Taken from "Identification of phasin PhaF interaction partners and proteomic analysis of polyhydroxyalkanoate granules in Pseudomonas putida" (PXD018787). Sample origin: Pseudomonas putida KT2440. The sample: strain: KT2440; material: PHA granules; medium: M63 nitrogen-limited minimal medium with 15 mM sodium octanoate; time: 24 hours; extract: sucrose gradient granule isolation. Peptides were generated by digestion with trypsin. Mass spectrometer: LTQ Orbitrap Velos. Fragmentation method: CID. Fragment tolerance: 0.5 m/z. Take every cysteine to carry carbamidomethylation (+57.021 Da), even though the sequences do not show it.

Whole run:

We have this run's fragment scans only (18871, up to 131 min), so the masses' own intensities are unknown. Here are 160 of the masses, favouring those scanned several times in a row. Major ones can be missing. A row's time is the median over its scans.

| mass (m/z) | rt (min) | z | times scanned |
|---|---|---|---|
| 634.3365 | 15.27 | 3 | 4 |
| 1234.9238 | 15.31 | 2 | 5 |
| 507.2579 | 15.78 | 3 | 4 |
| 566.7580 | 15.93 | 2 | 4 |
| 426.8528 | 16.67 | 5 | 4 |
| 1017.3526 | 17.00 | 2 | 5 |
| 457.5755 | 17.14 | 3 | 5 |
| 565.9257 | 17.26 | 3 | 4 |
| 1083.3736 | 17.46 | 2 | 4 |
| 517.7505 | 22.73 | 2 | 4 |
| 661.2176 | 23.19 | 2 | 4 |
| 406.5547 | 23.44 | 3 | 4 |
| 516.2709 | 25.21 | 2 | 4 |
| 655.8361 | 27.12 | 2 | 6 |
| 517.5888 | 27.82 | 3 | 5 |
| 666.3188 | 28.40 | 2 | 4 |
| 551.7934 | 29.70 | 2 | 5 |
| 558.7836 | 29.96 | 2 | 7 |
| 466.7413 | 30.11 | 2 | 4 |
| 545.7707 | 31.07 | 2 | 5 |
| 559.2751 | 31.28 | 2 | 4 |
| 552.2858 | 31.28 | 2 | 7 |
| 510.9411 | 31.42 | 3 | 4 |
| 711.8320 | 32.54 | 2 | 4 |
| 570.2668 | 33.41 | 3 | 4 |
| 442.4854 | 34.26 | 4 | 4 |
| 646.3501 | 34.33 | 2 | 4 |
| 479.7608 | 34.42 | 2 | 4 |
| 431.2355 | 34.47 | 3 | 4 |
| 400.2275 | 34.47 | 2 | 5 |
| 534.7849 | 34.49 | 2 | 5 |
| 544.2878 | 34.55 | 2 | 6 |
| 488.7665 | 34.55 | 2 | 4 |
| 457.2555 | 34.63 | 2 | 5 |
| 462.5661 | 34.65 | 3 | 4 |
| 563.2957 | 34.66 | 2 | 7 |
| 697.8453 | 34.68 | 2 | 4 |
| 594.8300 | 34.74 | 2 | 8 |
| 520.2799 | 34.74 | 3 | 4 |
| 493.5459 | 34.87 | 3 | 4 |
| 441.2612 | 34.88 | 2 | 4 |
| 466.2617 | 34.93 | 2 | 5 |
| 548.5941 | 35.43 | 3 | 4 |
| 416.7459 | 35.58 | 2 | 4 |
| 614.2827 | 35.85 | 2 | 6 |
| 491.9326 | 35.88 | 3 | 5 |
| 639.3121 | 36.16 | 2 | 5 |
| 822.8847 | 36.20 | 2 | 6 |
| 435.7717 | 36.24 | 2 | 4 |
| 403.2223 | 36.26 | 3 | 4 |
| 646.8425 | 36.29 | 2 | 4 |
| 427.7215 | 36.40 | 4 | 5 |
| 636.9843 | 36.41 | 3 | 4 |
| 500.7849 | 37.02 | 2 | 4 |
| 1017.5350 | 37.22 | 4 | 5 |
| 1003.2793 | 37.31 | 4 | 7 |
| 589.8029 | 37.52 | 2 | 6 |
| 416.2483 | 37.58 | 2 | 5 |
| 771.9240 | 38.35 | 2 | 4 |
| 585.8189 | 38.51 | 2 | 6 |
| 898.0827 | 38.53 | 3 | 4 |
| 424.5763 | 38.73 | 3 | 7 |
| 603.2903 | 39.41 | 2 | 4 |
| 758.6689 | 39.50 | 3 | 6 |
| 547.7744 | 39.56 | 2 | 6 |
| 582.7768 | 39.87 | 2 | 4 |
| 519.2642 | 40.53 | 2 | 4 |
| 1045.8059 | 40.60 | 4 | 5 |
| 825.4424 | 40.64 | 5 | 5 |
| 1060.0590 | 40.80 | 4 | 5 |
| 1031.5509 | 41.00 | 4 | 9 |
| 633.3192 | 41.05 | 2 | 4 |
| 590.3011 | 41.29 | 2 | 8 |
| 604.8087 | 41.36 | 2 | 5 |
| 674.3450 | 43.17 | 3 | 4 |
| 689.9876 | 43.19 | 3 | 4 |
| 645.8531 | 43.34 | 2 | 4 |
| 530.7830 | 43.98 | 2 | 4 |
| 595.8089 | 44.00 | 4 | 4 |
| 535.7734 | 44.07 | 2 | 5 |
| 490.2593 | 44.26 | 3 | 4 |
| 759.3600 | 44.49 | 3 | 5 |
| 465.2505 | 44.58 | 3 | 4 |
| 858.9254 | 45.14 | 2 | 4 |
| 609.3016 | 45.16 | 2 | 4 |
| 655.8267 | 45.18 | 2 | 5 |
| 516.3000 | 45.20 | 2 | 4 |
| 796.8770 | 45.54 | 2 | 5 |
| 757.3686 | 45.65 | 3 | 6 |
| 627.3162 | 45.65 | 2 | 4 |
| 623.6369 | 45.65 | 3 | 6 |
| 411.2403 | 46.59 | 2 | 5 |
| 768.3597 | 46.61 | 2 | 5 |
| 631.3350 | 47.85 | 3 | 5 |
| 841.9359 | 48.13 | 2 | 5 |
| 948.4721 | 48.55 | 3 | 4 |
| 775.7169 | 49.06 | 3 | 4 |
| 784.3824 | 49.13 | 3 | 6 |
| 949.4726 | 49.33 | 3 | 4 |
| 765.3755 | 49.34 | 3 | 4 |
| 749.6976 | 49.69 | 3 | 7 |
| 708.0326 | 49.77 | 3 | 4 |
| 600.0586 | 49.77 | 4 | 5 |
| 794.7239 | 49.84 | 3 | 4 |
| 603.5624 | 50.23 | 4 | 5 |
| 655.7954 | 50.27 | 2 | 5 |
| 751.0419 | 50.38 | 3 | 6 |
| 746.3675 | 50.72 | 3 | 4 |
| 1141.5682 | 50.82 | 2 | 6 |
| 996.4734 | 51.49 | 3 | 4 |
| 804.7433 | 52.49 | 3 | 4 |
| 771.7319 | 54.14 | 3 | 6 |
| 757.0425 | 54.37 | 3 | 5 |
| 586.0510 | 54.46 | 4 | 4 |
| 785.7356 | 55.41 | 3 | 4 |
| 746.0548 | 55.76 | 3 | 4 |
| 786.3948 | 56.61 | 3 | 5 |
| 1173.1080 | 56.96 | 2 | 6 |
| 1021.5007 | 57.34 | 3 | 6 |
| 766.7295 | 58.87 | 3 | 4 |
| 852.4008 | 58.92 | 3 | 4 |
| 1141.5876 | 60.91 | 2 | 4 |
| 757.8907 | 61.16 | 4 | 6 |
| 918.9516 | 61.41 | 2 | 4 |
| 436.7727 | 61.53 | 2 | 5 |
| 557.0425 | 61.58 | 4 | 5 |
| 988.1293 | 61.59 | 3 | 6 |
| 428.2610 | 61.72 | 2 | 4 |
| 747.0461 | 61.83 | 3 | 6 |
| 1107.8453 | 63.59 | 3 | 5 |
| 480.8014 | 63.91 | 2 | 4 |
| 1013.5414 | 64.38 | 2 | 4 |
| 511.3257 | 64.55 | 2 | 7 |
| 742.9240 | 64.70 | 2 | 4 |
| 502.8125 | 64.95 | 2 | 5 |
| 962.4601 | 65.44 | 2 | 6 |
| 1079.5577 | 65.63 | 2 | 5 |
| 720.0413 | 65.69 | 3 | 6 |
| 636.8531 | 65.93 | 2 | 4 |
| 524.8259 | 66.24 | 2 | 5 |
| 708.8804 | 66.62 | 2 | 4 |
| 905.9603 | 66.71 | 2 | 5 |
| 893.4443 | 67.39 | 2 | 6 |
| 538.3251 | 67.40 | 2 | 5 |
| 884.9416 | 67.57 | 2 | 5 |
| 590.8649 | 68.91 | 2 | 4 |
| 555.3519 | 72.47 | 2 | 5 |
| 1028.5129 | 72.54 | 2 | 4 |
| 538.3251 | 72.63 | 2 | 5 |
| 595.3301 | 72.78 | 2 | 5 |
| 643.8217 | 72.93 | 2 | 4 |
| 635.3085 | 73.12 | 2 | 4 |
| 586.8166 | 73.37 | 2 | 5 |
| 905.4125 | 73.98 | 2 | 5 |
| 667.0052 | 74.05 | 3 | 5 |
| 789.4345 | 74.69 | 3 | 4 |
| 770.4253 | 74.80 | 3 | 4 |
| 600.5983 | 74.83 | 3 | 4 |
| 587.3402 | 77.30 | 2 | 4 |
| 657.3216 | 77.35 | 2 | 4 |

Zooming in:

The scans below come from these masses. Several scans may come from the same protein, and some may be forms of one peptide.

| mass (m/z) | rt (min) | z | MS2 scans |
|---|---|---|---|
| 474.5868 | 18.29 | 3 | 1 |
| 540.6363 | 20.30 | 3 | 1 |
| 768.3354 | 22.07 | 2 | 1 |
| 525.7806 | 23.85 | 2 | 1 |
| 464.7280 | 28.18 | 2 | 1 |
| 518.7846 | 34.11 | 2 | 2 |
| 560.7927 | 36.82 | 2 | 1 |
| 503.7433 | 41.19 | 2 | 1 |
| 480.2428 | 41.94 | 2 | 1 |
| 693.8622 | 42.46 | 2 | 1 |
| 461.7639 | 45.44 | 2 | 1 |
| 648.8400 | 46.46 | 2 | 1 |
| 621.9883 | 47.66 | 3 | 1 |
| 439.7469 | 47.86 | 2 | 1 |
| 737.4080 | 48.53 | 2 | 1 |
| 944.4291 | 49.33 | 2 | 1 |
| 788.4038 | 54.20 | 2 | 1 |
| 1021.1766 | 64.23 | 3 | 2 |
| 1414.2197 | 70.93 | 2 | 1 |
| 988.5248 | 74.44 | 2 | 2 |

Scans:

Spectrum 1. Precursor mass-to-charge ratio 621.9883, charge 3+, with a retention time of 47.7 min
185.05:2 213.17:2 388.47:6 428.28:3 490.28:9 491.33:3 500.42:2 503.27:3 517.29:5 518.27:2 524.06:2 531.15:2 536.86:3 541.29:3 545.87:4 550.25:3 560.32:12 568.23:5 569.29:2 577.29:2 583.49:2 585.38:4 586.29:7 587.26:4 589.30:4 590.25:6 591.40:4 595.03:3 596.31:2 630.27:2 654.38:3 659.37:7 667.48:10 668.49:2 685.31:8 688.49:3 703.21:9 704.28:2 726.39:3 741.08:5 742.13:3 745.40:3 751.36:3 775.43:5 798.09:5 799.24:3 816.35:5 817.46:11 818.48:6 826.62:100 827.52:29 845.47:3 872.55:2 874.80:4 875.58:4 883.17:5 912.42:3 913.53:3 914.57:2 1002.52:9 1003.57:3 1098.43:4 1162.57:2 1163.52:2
Ion assignments: y4 490.28, y7 817.46, y12^2 667.48, y13^2 741.08, y14^2 798.09, y15^2 826.62, y16^2 883.17, b2 213.17, b16^2 845.47, y6-NH3 703.21, y4 13C 491.33, y6-NH3 13C 704.28
Assignment: VIGNFSSLTKPDDPAFR 99%

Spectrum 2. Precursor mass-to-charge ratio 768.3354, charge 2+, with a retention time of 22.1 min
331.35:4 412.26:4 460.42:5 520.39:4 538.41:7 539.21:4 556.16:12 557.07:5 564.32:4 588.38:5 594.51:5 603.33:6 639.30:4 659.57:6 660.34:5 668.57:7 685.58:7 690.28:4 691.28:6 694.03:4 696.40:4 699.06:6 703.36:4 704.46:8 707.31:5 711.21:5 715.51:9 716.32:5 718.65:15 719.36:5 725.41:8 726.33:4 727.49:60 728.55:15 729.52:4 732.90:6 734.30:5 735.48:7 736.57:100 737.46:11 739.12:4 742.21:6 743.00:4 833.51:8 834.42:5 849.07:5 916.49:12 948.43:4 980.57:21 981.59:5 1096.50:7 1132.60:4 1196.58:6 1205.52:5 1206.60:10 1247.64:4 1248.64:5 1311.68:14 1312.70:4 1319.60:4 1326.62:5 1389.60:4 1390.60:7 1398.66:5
Ion assignments: y3 331.35, y4 460.42, y5 588.38, y6 659.57, y8 833.51, y9 980.57, y11 1196.58, y12 1311.68, y13 1398.66, b5 556.16, b6 703.36, b9 948.43, b11 1205.52, b13 1389.60, b5-H2O 538.41, b5-H2O 13C 539.21, b5 13C 557.07, y8 13C 834.42, y9 13C 981.59, y12 13C 1312.70
Assignment: HSDTDM[Oxidation]SSAQELAK 99%

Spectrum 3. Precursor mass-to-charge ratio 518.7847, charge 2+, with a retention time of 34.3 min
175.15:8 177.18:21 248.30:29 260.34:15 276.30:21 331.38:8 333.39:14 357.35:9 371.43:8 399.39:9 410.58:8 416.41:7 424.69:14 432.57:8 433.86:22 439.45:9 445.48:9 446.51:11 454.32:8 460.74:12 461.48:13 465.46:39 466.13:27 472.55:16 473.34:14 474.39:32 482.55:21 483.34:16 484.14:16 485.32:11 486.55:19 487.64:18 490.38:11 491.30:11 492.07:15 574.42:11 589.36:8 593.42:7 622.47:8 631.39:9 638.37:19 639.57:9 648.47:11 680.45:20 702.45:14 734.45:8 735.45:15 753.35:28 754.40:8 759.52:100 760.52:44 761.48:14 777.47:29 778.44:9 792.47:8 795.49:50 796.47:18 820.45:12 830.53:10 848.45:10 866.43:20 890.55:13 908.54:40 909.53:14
Ion assignments: y2 260.34, y5 593.42, y6 680.45, y7 795.49, y8 908.54, b3 357.35, b6 648.47, b7 777.47, b8 890.55, b6-NH3 631.39, b7-H2O 759.52, a4 416.41, b7-H2O 13C 760.52, y7 13C 796.47, y8 13C 909.53
Assignment: KIDSGFELK 99%

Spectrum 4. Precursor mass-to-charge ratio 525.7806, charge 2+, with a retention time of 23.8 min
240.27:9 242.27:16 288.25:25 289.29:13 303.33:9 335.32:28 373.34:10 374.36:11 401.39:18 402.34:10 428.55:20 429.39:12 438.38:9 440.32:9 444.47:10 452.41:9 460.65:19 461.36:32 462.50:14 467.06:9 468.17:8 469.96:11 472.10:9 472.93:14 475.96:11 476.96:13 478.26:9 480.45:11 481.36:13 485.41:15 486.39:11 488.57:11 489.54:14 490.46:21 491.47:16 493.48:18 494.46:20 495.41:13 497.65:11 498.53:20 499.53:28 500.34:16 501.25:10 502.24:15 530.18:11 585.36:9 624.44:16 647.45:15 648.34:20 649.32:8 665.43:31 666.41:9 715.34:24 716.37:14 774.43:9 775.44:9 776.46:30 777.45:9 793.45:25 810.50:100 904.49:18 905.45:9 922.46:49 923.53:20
Ion assignments: y3 374.36, y4 461.36, y6 665.43, y7 793.45, y8 922.46, b8 904.49, y6-NH3 648.34, y7-NH3 776.46, y6-NH3 13C 649.32, y6 13C 666.41, y7-NH3 13C 777.45, y8 13C 923.53
Assignment: KEQGFSNLK 99%

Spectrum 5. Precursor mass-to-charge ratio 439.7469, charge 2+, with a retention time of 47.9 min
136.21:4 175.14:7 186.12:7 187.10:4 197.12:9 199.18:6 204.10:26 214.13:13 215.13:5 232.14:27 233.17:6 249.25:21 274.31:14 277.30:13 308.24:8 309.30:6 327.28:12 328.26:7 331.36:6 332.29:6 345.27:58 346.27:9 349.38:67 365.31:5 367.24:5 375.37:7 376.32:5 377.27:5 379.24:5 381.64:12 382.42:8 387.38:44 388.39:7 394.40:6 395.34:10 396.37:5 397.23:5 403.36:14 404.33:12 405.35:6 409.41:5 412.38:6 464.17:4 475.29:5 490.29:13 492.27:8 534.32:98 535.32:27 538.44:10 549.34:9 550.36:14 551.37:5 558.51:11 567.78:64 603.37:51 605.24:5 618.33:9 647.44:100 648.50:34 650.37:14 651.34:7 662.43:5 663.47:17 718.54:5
Ion assignments: y1 175.14, y2 274.31, y3 387.38, y4 534.32, y5 647.44, y6 718.54, b2 232.14, b3 345.27, b4 492.27, b2-H2O 214.13, b3-H2O 327.28, a2 204.10, y3 13C 388.39, y4 13C 535.32, y5 13C 648.50
Assignment: CALFLVR 99%

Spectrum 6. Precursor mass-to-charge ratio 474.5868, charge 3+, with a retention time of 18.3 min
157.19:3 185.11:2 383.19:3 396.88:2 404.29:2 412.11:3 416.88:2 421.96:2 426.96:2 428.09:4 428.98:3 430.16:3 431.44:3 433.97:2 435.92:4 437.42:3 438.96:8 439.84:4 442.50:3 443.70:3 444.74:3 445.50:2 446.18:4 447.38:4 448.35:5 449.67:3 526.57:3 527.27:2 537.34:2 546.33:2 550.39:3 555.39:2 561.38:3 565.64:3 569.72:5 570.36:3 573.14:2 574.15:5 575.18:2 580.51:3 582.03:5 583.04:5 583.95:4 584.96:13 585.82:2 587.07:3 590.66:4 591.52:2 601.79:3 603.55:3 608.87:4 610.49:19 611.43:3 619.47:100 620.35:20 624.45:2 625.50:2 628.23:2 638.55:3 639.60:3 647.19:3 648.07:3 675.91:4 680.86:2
Ion assignments: y11^2 619.47, b2 185.11, y11-H2O^2 610.49
Assignment: ALFESASDLLDLK 70%; alternatively other 30%

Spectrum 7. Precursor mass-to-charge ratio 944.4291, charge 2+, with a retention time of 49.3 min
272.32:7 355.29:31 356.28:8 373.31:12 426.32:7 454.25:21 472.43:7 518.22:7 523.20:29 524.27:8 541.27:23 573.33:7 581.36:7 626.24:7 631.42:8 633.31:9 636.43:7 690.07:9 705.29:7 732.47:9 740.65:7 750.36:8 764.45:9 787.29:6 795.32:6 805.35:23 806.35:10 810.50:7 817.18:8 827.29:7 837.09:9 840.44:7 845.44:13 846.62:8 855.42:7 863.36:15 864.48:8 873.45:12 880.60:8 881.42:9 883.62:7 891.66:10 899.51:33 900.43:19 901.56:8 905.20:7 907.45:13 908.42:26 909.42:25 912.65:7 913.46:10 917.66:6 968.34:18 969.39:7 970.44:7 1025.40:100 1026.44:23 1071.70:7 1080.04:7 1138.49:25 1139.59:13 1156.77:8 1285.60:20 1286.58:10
Ion assignments: y5 518.22, y8 805.35, y9 968.34, y10 1025.40, y11 1138.49, y12 1285.60, b7 750.36, b8 863.36, y8-H2O 787.29, b4-H2O 355.29, b8-H2O 845.44, b4-H2O 13C 356.28, y8 13C 806.35, b8-H2O 13C 846.62, b8 13C 864.48, y9 13C 969.39, y10 13C 1026.44, y11 13C 1139.59, y12 13C 1286.58
Assignment: VDSATEFLGYDATEGQGK 99%

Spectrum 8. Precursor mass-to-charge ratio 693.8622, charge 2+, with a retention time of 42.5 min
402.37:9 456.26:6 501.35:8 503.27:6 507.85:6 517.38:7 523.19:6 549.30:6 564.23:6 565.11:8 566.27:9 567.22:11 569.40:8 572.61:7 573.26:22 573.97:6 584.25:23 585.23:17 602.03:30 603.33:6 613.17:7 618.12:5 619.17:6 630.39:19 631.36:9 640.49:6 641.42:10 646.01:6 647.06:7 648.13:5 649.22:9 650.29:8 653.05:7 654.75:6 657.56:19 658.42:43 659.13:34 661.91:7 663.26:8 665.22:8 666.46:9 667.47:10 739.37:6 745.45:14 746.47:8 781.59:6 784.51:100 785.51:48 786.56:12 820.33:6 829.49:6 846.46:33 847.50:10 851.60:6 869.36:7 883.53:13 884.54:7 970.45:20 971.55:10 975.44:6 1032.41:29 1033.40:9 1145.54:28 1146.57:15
Ion assignments: y3 402.37, y4 501.35, y5 630.39, y6 745.45, y7 846.46, y8 975.44, y9 1032.41, y10 1145.54, y10^2 573.26, y7-NH3 829.49, b7-H2O 739.37, b8-NH3 869.36, y5 13C 631.36, y6 13C 746.47, y7 13C 847.50, y9 13C 1033.40, y10 13C 1146.57
Assignment: QIIGETDEVLNR 99%

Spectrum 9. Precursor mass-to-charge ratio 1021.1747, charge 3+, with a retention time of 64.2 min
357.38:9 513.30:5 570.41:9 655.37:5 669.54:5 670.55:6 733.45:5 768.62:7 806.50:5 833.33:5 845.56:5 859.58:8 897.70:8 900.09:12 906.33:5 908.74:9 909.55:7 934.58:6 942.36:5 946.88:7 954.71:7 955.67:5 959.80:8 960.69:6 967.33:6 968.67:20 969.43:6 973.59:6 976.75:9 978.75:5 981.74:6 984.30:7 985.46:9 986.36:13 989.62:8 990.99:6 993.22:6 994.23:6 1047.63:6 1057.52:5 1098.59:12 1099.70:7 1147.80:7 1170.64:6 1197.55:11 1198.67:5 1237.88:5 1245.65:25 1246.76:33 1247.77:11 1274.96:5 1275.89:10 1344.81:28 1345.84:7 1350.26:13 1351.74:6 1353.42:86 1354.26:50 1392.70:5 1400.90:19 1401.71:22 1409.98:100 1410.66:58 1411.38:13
Ion assignments: y3 357.38, y5 513.30, y6 570.41, y7 669.54, y8 768.62, y9 897.70, y11 1098.59, y12 1245.65, y13 1344.81, y19^2 986.36, b16^2 859.58, b17^2 908.74, b21^2 1147.80, b22^2 1197.55, b23^2 1246.76, b26^2 1353.42, b27^2 1409.98, b13-NH3 1401.71, b27-H2O^2 1400.90, y11 13C 1099.70, y13 13C 1345.84
Assignment: FSEPDVDDKGNITEGLVFSNEVVGGVIPK 90%

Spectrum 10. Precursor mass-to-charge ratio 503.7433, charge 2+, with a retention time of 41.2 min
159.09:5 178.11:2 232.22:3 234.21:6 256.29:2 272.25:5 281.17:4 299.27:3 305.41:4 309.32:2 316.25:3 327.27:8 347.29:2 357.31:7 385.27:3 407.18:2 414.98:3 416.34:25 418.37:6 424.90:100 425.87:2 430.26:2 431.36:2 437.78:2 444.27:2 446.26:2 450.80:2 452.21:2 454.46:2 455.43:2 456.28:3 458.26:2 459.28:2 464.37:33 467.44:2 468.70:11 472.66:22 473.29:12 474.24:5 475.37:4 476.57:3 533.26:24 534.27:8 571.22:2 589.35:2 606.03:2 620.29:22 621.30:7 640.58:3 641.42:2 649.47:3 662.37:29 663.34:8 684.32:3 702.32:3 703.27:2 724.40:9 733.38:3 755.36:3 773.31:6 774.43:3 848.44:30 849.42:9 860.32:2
Ion assignments: y2 234.21, y4 418.37, y5 533.26, y6 662.37, y7 848.44, y7^2 424.90, b4 474.24, b5 589.35, b6 702.32, b7 773.31, b8 860.32, b3-H2O 327.27, b4-H2O 456.28, b5-H2O 571.22, b6-H2O 684.32, b7-H2O 755.36, y5 13C 534.27, y6 13C 663.34, b6 13C 703.27, b7 13C 774.43, y7 13C 849.42
Assignment: GTWEDLASK 99%

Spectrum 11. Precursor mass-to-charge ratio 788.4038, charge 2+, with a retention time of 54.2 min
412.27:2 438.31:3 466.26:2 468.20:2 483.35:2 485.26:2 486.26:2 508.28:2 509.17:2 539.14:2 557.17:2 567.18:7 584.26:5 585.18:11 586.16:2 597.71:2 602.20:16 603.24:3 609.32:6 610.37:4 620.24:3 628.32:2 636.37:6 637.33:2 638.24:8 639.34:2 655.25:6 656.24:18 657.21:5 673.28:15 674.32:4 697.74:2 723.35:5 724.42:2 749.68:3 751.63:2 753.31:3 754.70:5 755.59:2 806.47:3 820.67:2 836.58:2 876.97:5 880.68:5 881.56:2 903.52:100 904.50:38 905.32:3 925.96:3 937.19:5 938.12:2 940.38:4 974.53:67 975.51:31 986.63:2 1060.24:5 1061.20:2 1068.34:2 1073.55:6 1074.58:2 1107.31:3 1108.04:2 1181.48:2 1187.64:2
Ion assignments: y4 508.28, y5 636.37, y7 806.47, y8 903.52, y9 974.53, y10 1073.55, y11 1187.64, b6 602.20, b7 673.28, b10 940.38, b12 1181.48, b6-H2O 584.26, b6-NH3 585.18, b7-H2O 655.25, b7-NH3 656.24, b8-NH3 753.31, b6-NH3 13C 586.16, b6 13C 603.24, y5 13C 637.33, b7-NH3 13C 657.21, b7 13C 674.32, y8 13C 904.50, y9 13C 975.51, y10 13C 1074.58
Assignment: GDESNVAPGLQLFTK 99%

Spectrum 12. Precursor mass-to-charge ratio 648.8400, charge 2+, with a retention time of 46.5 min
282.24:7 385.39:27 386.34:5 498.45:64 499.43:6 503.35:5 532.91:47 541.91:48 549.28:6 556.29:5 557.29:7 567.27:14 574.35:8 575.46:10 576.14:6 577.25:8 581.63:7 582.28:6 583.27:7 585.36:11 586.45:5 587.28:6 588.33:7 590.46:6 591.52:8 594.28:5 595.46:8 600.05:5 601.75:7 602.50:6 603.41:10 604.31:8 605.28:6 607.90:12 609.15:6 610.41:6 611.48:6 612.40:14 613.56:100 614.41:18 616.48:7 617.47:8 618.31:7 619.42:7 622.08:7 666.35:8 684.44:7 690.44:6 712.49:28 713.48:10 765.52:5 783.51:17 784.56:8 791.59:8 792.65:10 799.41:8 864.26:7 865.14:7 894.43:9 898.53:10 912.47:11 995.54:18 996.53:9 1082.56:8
Ion assignments: y3 385.39, y4 498.45, y5 613.56, y6 712.49, y7 783.51, y8 898.53, y9 995.54, y10 1082.56, y10^2 541.91, b6 585.36, b7 684.44, b8 799.41, b9 912.47, y5-H2O 595.46, y7-H2O 765.52, y10-H2O^2 532.91, b6-H2O 567.27, b7-H2O 666.35, b9-H2O 894.43, a6 557.29, y3 13C 386.34, y4 13C 499.43, b6 13C 586.45, y5 13C 614.41, y6 13C 713.48, y7 13C 784.56, y9 13C 996.53
Assignment: VDSPDAVDLPIR 99%

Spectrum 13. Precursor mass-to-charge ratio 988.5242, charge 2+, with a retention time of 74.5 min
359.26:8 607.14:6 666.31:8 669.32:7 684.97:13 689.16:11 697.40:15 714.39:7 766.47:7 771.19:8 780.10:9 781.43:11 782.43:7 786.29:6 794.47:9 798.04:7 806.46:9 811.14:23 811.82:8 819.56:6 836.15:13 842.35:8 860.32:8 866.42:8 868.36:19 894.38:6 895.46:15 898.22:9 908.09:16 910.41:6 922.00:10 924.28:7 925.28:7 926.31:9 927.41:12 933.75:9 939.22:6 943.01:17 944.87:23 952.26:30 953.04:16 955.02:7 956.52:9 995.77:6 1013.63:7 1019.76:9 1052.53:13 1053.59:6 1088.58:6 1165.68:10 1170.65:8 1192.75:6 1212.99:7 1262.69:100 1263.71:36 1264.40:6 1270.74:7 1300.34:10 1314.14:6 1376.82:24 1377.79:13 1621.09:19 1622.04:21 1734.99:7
Ion assignments: y6 666.31, y7 781.43, y8 894.38, y10 1052.53, y11 1165.68, y12 1262.69, y13 1376.82, y13^2 689.16, y15 1621.09, y16 1734.99, y16^2 868.36, b7 714.39, b10 995.77, b7-NH3 697.40, b8-NH3 794.47, y15^2 or b8 811.14, y7 13C 782.43, y10 13C 1053.59, y12 13C 1263.71, y13 13C 1377.79, y15 13C 1622.04
Assignment: GALNPFNPLASLDIATSFK 99%

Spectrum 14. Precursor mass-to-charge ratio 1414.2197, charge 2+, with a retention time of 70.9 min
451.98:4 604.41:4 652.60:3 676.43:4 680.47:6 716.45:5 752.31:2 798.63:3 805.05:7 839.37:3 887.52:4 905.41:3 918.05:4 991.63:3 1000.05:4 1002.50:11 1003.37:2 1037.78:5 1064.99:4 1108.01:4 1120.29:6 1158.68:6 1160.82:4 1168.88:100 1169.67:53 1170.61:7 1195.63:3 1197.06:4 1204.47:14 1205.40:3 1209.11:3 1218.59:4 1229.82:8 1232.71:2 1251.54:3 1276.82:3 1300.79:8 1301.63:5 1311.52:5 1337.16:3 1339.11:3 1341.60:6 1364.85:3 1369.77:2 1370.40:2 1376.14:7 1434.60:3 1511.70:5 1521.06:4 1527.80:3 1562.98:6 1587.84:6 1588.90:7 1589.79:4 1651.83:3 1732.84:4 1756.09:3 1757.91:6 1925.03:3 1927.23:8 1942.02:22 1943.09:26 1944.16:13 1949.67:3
Ion assignments: y6 604.41, y10 1002.50, y12 1158.68, y13 1229.82, y14 1300.79, y17 1587.84, y19 1757.91, y21 1942.02, y24^2 1120.29, y25^2 1168.88, y26^2 1204.47, b16 1527.80, b18-H2O 1651.83, y10 13C 1003.37, y14 13C 1301.63, y21 13C 1943.09
Assignment: SGLYAPPSLPSGLGTEAAGVVEAVGEGVSR 90%

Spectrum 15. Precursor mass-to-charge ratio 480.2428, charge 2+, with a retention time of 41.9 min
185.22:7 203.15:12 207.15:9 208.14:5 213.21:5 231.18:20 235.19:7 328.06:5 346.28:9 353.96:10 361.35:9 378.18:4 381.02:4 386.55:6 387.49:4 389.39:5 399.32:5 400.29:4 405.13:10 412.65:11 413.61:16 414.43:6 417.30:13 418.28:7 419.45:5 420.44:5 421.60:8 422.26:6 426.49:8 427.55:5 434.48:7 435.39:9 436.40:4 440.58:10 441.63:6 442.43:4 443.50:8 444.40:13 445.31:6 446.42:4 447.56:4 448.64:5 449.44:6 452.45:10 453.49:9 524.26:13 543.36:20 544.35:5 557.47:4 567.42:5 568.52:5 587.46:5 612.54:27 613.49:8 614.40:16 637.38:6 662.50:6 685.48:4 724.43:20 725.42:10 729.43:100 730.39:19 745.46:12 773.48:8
Ion assignments: y4 543.36, y5 614.40, y6 729.43, b2 231.18, b3 346.28, b4 417.30, b2-H2O 213.21, a2 203.15, y4 13C 544.35, y6 13C 730.39
Assignment: TEDAPWLK 95%

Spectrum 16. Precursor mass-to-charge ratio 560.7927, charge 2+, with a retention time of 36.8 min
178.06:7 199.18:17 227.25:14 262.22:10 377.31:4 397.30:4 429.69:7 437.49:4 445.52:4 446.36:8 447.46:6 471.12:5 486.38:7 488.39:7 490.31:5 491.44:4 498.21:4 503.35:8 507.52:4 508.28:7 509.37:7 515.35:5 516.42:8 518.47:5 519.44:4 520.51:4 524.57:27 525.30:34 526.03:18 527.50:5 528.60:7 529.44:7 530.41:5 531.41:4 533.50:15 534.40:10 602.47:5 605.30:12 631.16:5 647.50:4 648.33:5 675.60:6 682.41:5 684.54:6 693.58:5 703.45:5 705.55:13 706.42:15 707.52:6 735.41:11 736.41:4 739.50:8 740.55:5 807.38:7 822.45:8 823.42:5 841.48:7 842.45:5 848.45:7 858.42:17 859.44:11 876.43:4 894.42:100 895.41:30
Ion assignments: y2 262.22, y3 377.31, y4 490.31, y5 605.30, y6 706.42, y7 807.38, y8 894.42, b2 227.25, b5 516.42, y8-H2O 876.43, b4-H2O 397.30, b8-H2O 841.48, a2 199.18, y6 13C 707.52, b8-H2O 13C 842.45, y8 13C 895.41
Assignment: LISTTDLDSR 99%

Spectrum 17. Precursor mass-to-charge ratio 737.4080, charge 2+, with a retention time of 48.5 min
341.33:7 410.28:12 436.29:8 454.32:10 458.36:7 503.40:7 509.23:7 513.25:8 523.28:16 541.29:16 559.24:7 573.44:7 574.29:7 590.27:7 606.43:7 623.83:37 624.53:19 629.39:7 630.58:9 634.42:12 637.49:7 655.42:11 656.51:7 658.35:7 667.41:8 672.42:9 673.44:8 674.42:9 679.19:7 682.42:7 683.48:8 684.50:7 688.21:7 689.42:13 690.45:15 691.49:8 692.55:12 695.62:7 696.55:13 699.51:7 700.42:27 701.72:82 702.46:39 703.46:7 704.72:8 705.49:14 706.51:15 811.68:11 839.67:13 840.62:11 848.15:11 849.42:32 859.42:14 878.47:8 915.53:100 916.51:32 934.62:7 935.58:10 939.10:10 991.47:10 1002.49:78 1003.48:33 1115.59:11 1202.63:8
Ion assignments: y6 634.42, y7 705.49, y9 915.53, y9^2 458.36, y10 1002.49, y11 1115.59, y12 1202.63, y13^2 658.35, b6 559.24, b4-H2O 341.33, b5-H2O 454.32, b6-H2O 541.29, y9 13C 916.51, y10 13C 1003.48
Assignment: GTLSLSPIASEGTLK 99%

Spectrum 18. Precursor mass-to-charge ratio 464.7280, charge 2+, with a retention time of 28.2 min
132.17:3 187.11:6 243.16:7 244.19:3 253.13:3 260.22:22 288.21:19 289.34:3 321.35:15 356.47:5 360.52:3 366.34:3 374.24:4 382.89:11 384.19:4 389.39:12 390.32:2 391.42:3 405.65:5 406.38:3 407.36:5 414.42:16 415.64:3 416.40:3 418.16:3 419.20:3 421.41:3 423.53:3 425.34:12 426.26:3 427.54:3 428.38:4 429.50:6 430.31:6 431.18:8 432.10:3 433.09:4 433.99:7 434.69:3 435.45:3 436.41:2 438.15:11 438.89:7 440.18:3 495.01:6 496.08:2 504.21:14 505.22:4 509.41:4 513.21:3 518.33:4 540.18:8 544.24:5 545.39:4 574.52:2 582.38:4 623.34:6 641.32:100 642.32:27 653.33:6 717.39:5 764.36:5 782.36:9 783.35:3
Ion assignments: y3 389.39, y4 504.21, y5 641.32, y5^2 321.35, y6^2 414.42, b2 288.21, b3 425.34, b4 540.18, b5 653.33, b6 782.36, y5-H2O 623.34, b6-H2O 764.36, a2 260.22, y3 13C 390.32, b3 13C 426.26, y4 13C 505.22, y5 13C 642.32, b6 13C 783.35
Assignment: TWHDLEK 99%

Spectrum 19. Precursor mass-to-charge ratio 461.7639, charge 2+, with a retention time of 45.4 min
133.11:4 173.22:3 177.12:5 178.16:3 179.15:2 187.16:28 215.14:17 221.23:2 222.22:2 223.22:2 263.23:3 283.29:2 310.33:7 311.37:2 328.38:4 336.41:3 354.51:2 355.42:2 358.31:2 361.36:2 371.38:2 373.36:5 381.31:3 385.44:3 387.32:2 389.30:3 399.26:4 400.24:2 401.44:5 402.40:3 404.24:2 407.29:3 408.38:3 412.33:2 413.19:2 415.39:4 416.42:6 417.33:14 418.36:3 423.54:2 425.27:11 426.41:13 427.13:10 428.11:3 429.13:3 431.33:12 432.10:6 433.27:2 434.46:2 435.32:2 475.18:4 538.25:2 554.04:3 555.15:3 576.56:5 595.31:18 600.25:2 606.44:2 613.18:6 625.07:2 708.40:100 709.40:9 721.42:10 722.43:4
Ion assignments: y3 425.27, y4 538.25, y5 595.31, y6 708.40, b2 215.14, b3 328.38, a2 187.16, y6 13C 709.40
Assignment: TILGIDYK 99%

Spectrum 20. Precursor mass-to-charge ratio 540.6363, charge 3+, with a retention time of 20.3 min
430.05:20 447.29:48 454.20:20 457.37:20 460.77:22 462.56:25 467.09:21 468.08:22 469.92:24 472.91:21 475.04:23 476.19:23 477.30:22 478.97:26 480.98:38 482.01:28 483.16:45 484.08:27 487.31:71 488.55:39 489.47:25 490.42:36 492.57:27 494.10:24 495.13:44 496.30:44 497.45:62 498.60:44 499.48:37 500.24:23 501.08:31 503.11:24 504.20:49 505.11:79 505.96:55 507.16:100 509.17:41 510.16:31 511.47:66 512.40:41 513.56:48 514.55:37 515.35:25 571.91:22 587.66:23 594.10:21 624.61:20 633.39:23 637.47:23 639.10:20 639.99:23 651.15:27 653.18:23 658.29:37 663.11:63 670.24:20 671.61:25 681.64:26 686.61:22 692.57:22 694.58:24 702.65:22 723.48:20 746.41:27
Ion assignments: none
Assignment: no reliable match

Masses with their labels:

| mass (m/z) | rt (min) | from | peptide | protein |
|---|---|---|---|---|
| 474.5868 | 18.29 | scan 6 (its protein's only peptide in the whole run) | ALFESASDLLDLK (uncertain) | Chemotaxis protein CheA (Q88D40), if the peptide is right (rests on one peptide) |
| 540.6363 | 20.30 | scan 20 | unlabelled | - |
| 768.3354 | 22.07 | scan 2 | HSDTDM[Oxidation]SSAQELAK | ABC transporter, periplasmic binding protein (Q88M48) |
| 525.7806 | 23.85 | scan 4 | KEQGFSNLK | oprG |
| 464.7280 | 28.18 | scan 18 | TWHDLEK | ABC transporter, periplasmic binding protein (Q88M48) |
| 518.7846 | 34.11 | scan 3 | KIDSGFELK | Lipoprotein (Q88RL3) |
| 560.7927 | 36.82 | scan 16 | LISTTDLDSR | Aerotaxis receptor (Q88EE4) |
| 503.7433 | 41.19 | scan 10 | GTWEDLASK | ABC transporter, periplasmic binding protein (Q88M48) |
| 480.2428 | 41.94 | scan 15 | TEDAPWLK | Lipoprotein (Q88RL3) |
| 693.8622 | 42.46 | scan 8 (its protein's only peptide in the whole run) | QIIGETDEVLNR | tpiA (rests on one peptide) |
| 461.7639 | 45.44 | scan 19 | TILGIDYK | 1-acyl-sn-glycerol-3-phosphate acyltransferase (Q88RS1) |
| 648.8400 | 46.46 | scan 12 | VDSPDAVDLPIR | DUF748 domain-containing protein (Q88DW4) |
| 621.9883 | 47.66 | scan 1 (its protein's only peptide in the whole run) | VIGNFSSLTKPDDPAFR | Glutathione peroxidase (Q88M88) (rests on one peptide) |
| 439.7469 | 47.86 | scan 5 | CALFLVR | 1-acyl-sn-glycerol-3-phosphate acyltransferase (Q88RS1) |
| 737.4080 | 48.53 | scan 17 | GTLSLSPIASEGTLK | DUF748 domain-containing protein (Q88DW4) |
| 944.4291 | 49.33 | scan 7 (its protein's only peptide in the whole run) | VDSATEFLGYDATEGQGK | alaS (rests on one peptide) |
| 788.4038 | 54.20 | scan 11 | GDESNVAPGLQLFTK | ABC transporter, periplasmic binding protein (Q88M48) |
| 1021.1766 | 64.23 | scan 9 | FSEPDVDDKGNITEGLVFSNEVVGGVIPK | fusA |
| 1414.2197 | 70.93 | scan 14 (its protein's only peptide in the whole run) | SGLYAPPSLPSGLGTEAAGVVEAVGEGVSR | qor-I (rests on one peptide) |
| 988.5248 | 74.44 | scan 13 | GALNPFNPLASLDIATSFK | DUF748 domain-containing protein (Q88DW4) |

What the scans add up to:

- Scans 2, 10, 11 and 18: 4 peptides of ABC transporter, periplasmic binding protein (PP_1726, Q88M48). These scans cover residues 54-62, 67-80, 156-162 and 191-205 of its 354 residues.
- Scans 3 and 15: 2 peptides of Lipoprotein (PP_0116, Q88RL3). These scans cover residues 191-198 and 207-215 of its 235 residues.
- Scans 5 and 19: 2 peptides of 1-acyl-sn-glycerol-3-phosphate acyltransferase (PP_0058, Q88RS1). These scans cover residues 55-69 of its 261 residues.
- Scans 12, 13 and 17: 3 peptides of DUF748 domain-containing protein (PP_4704, Q88DW4). These scans cover residues 205-219, 644-662 and 716-727 of its 978 residues.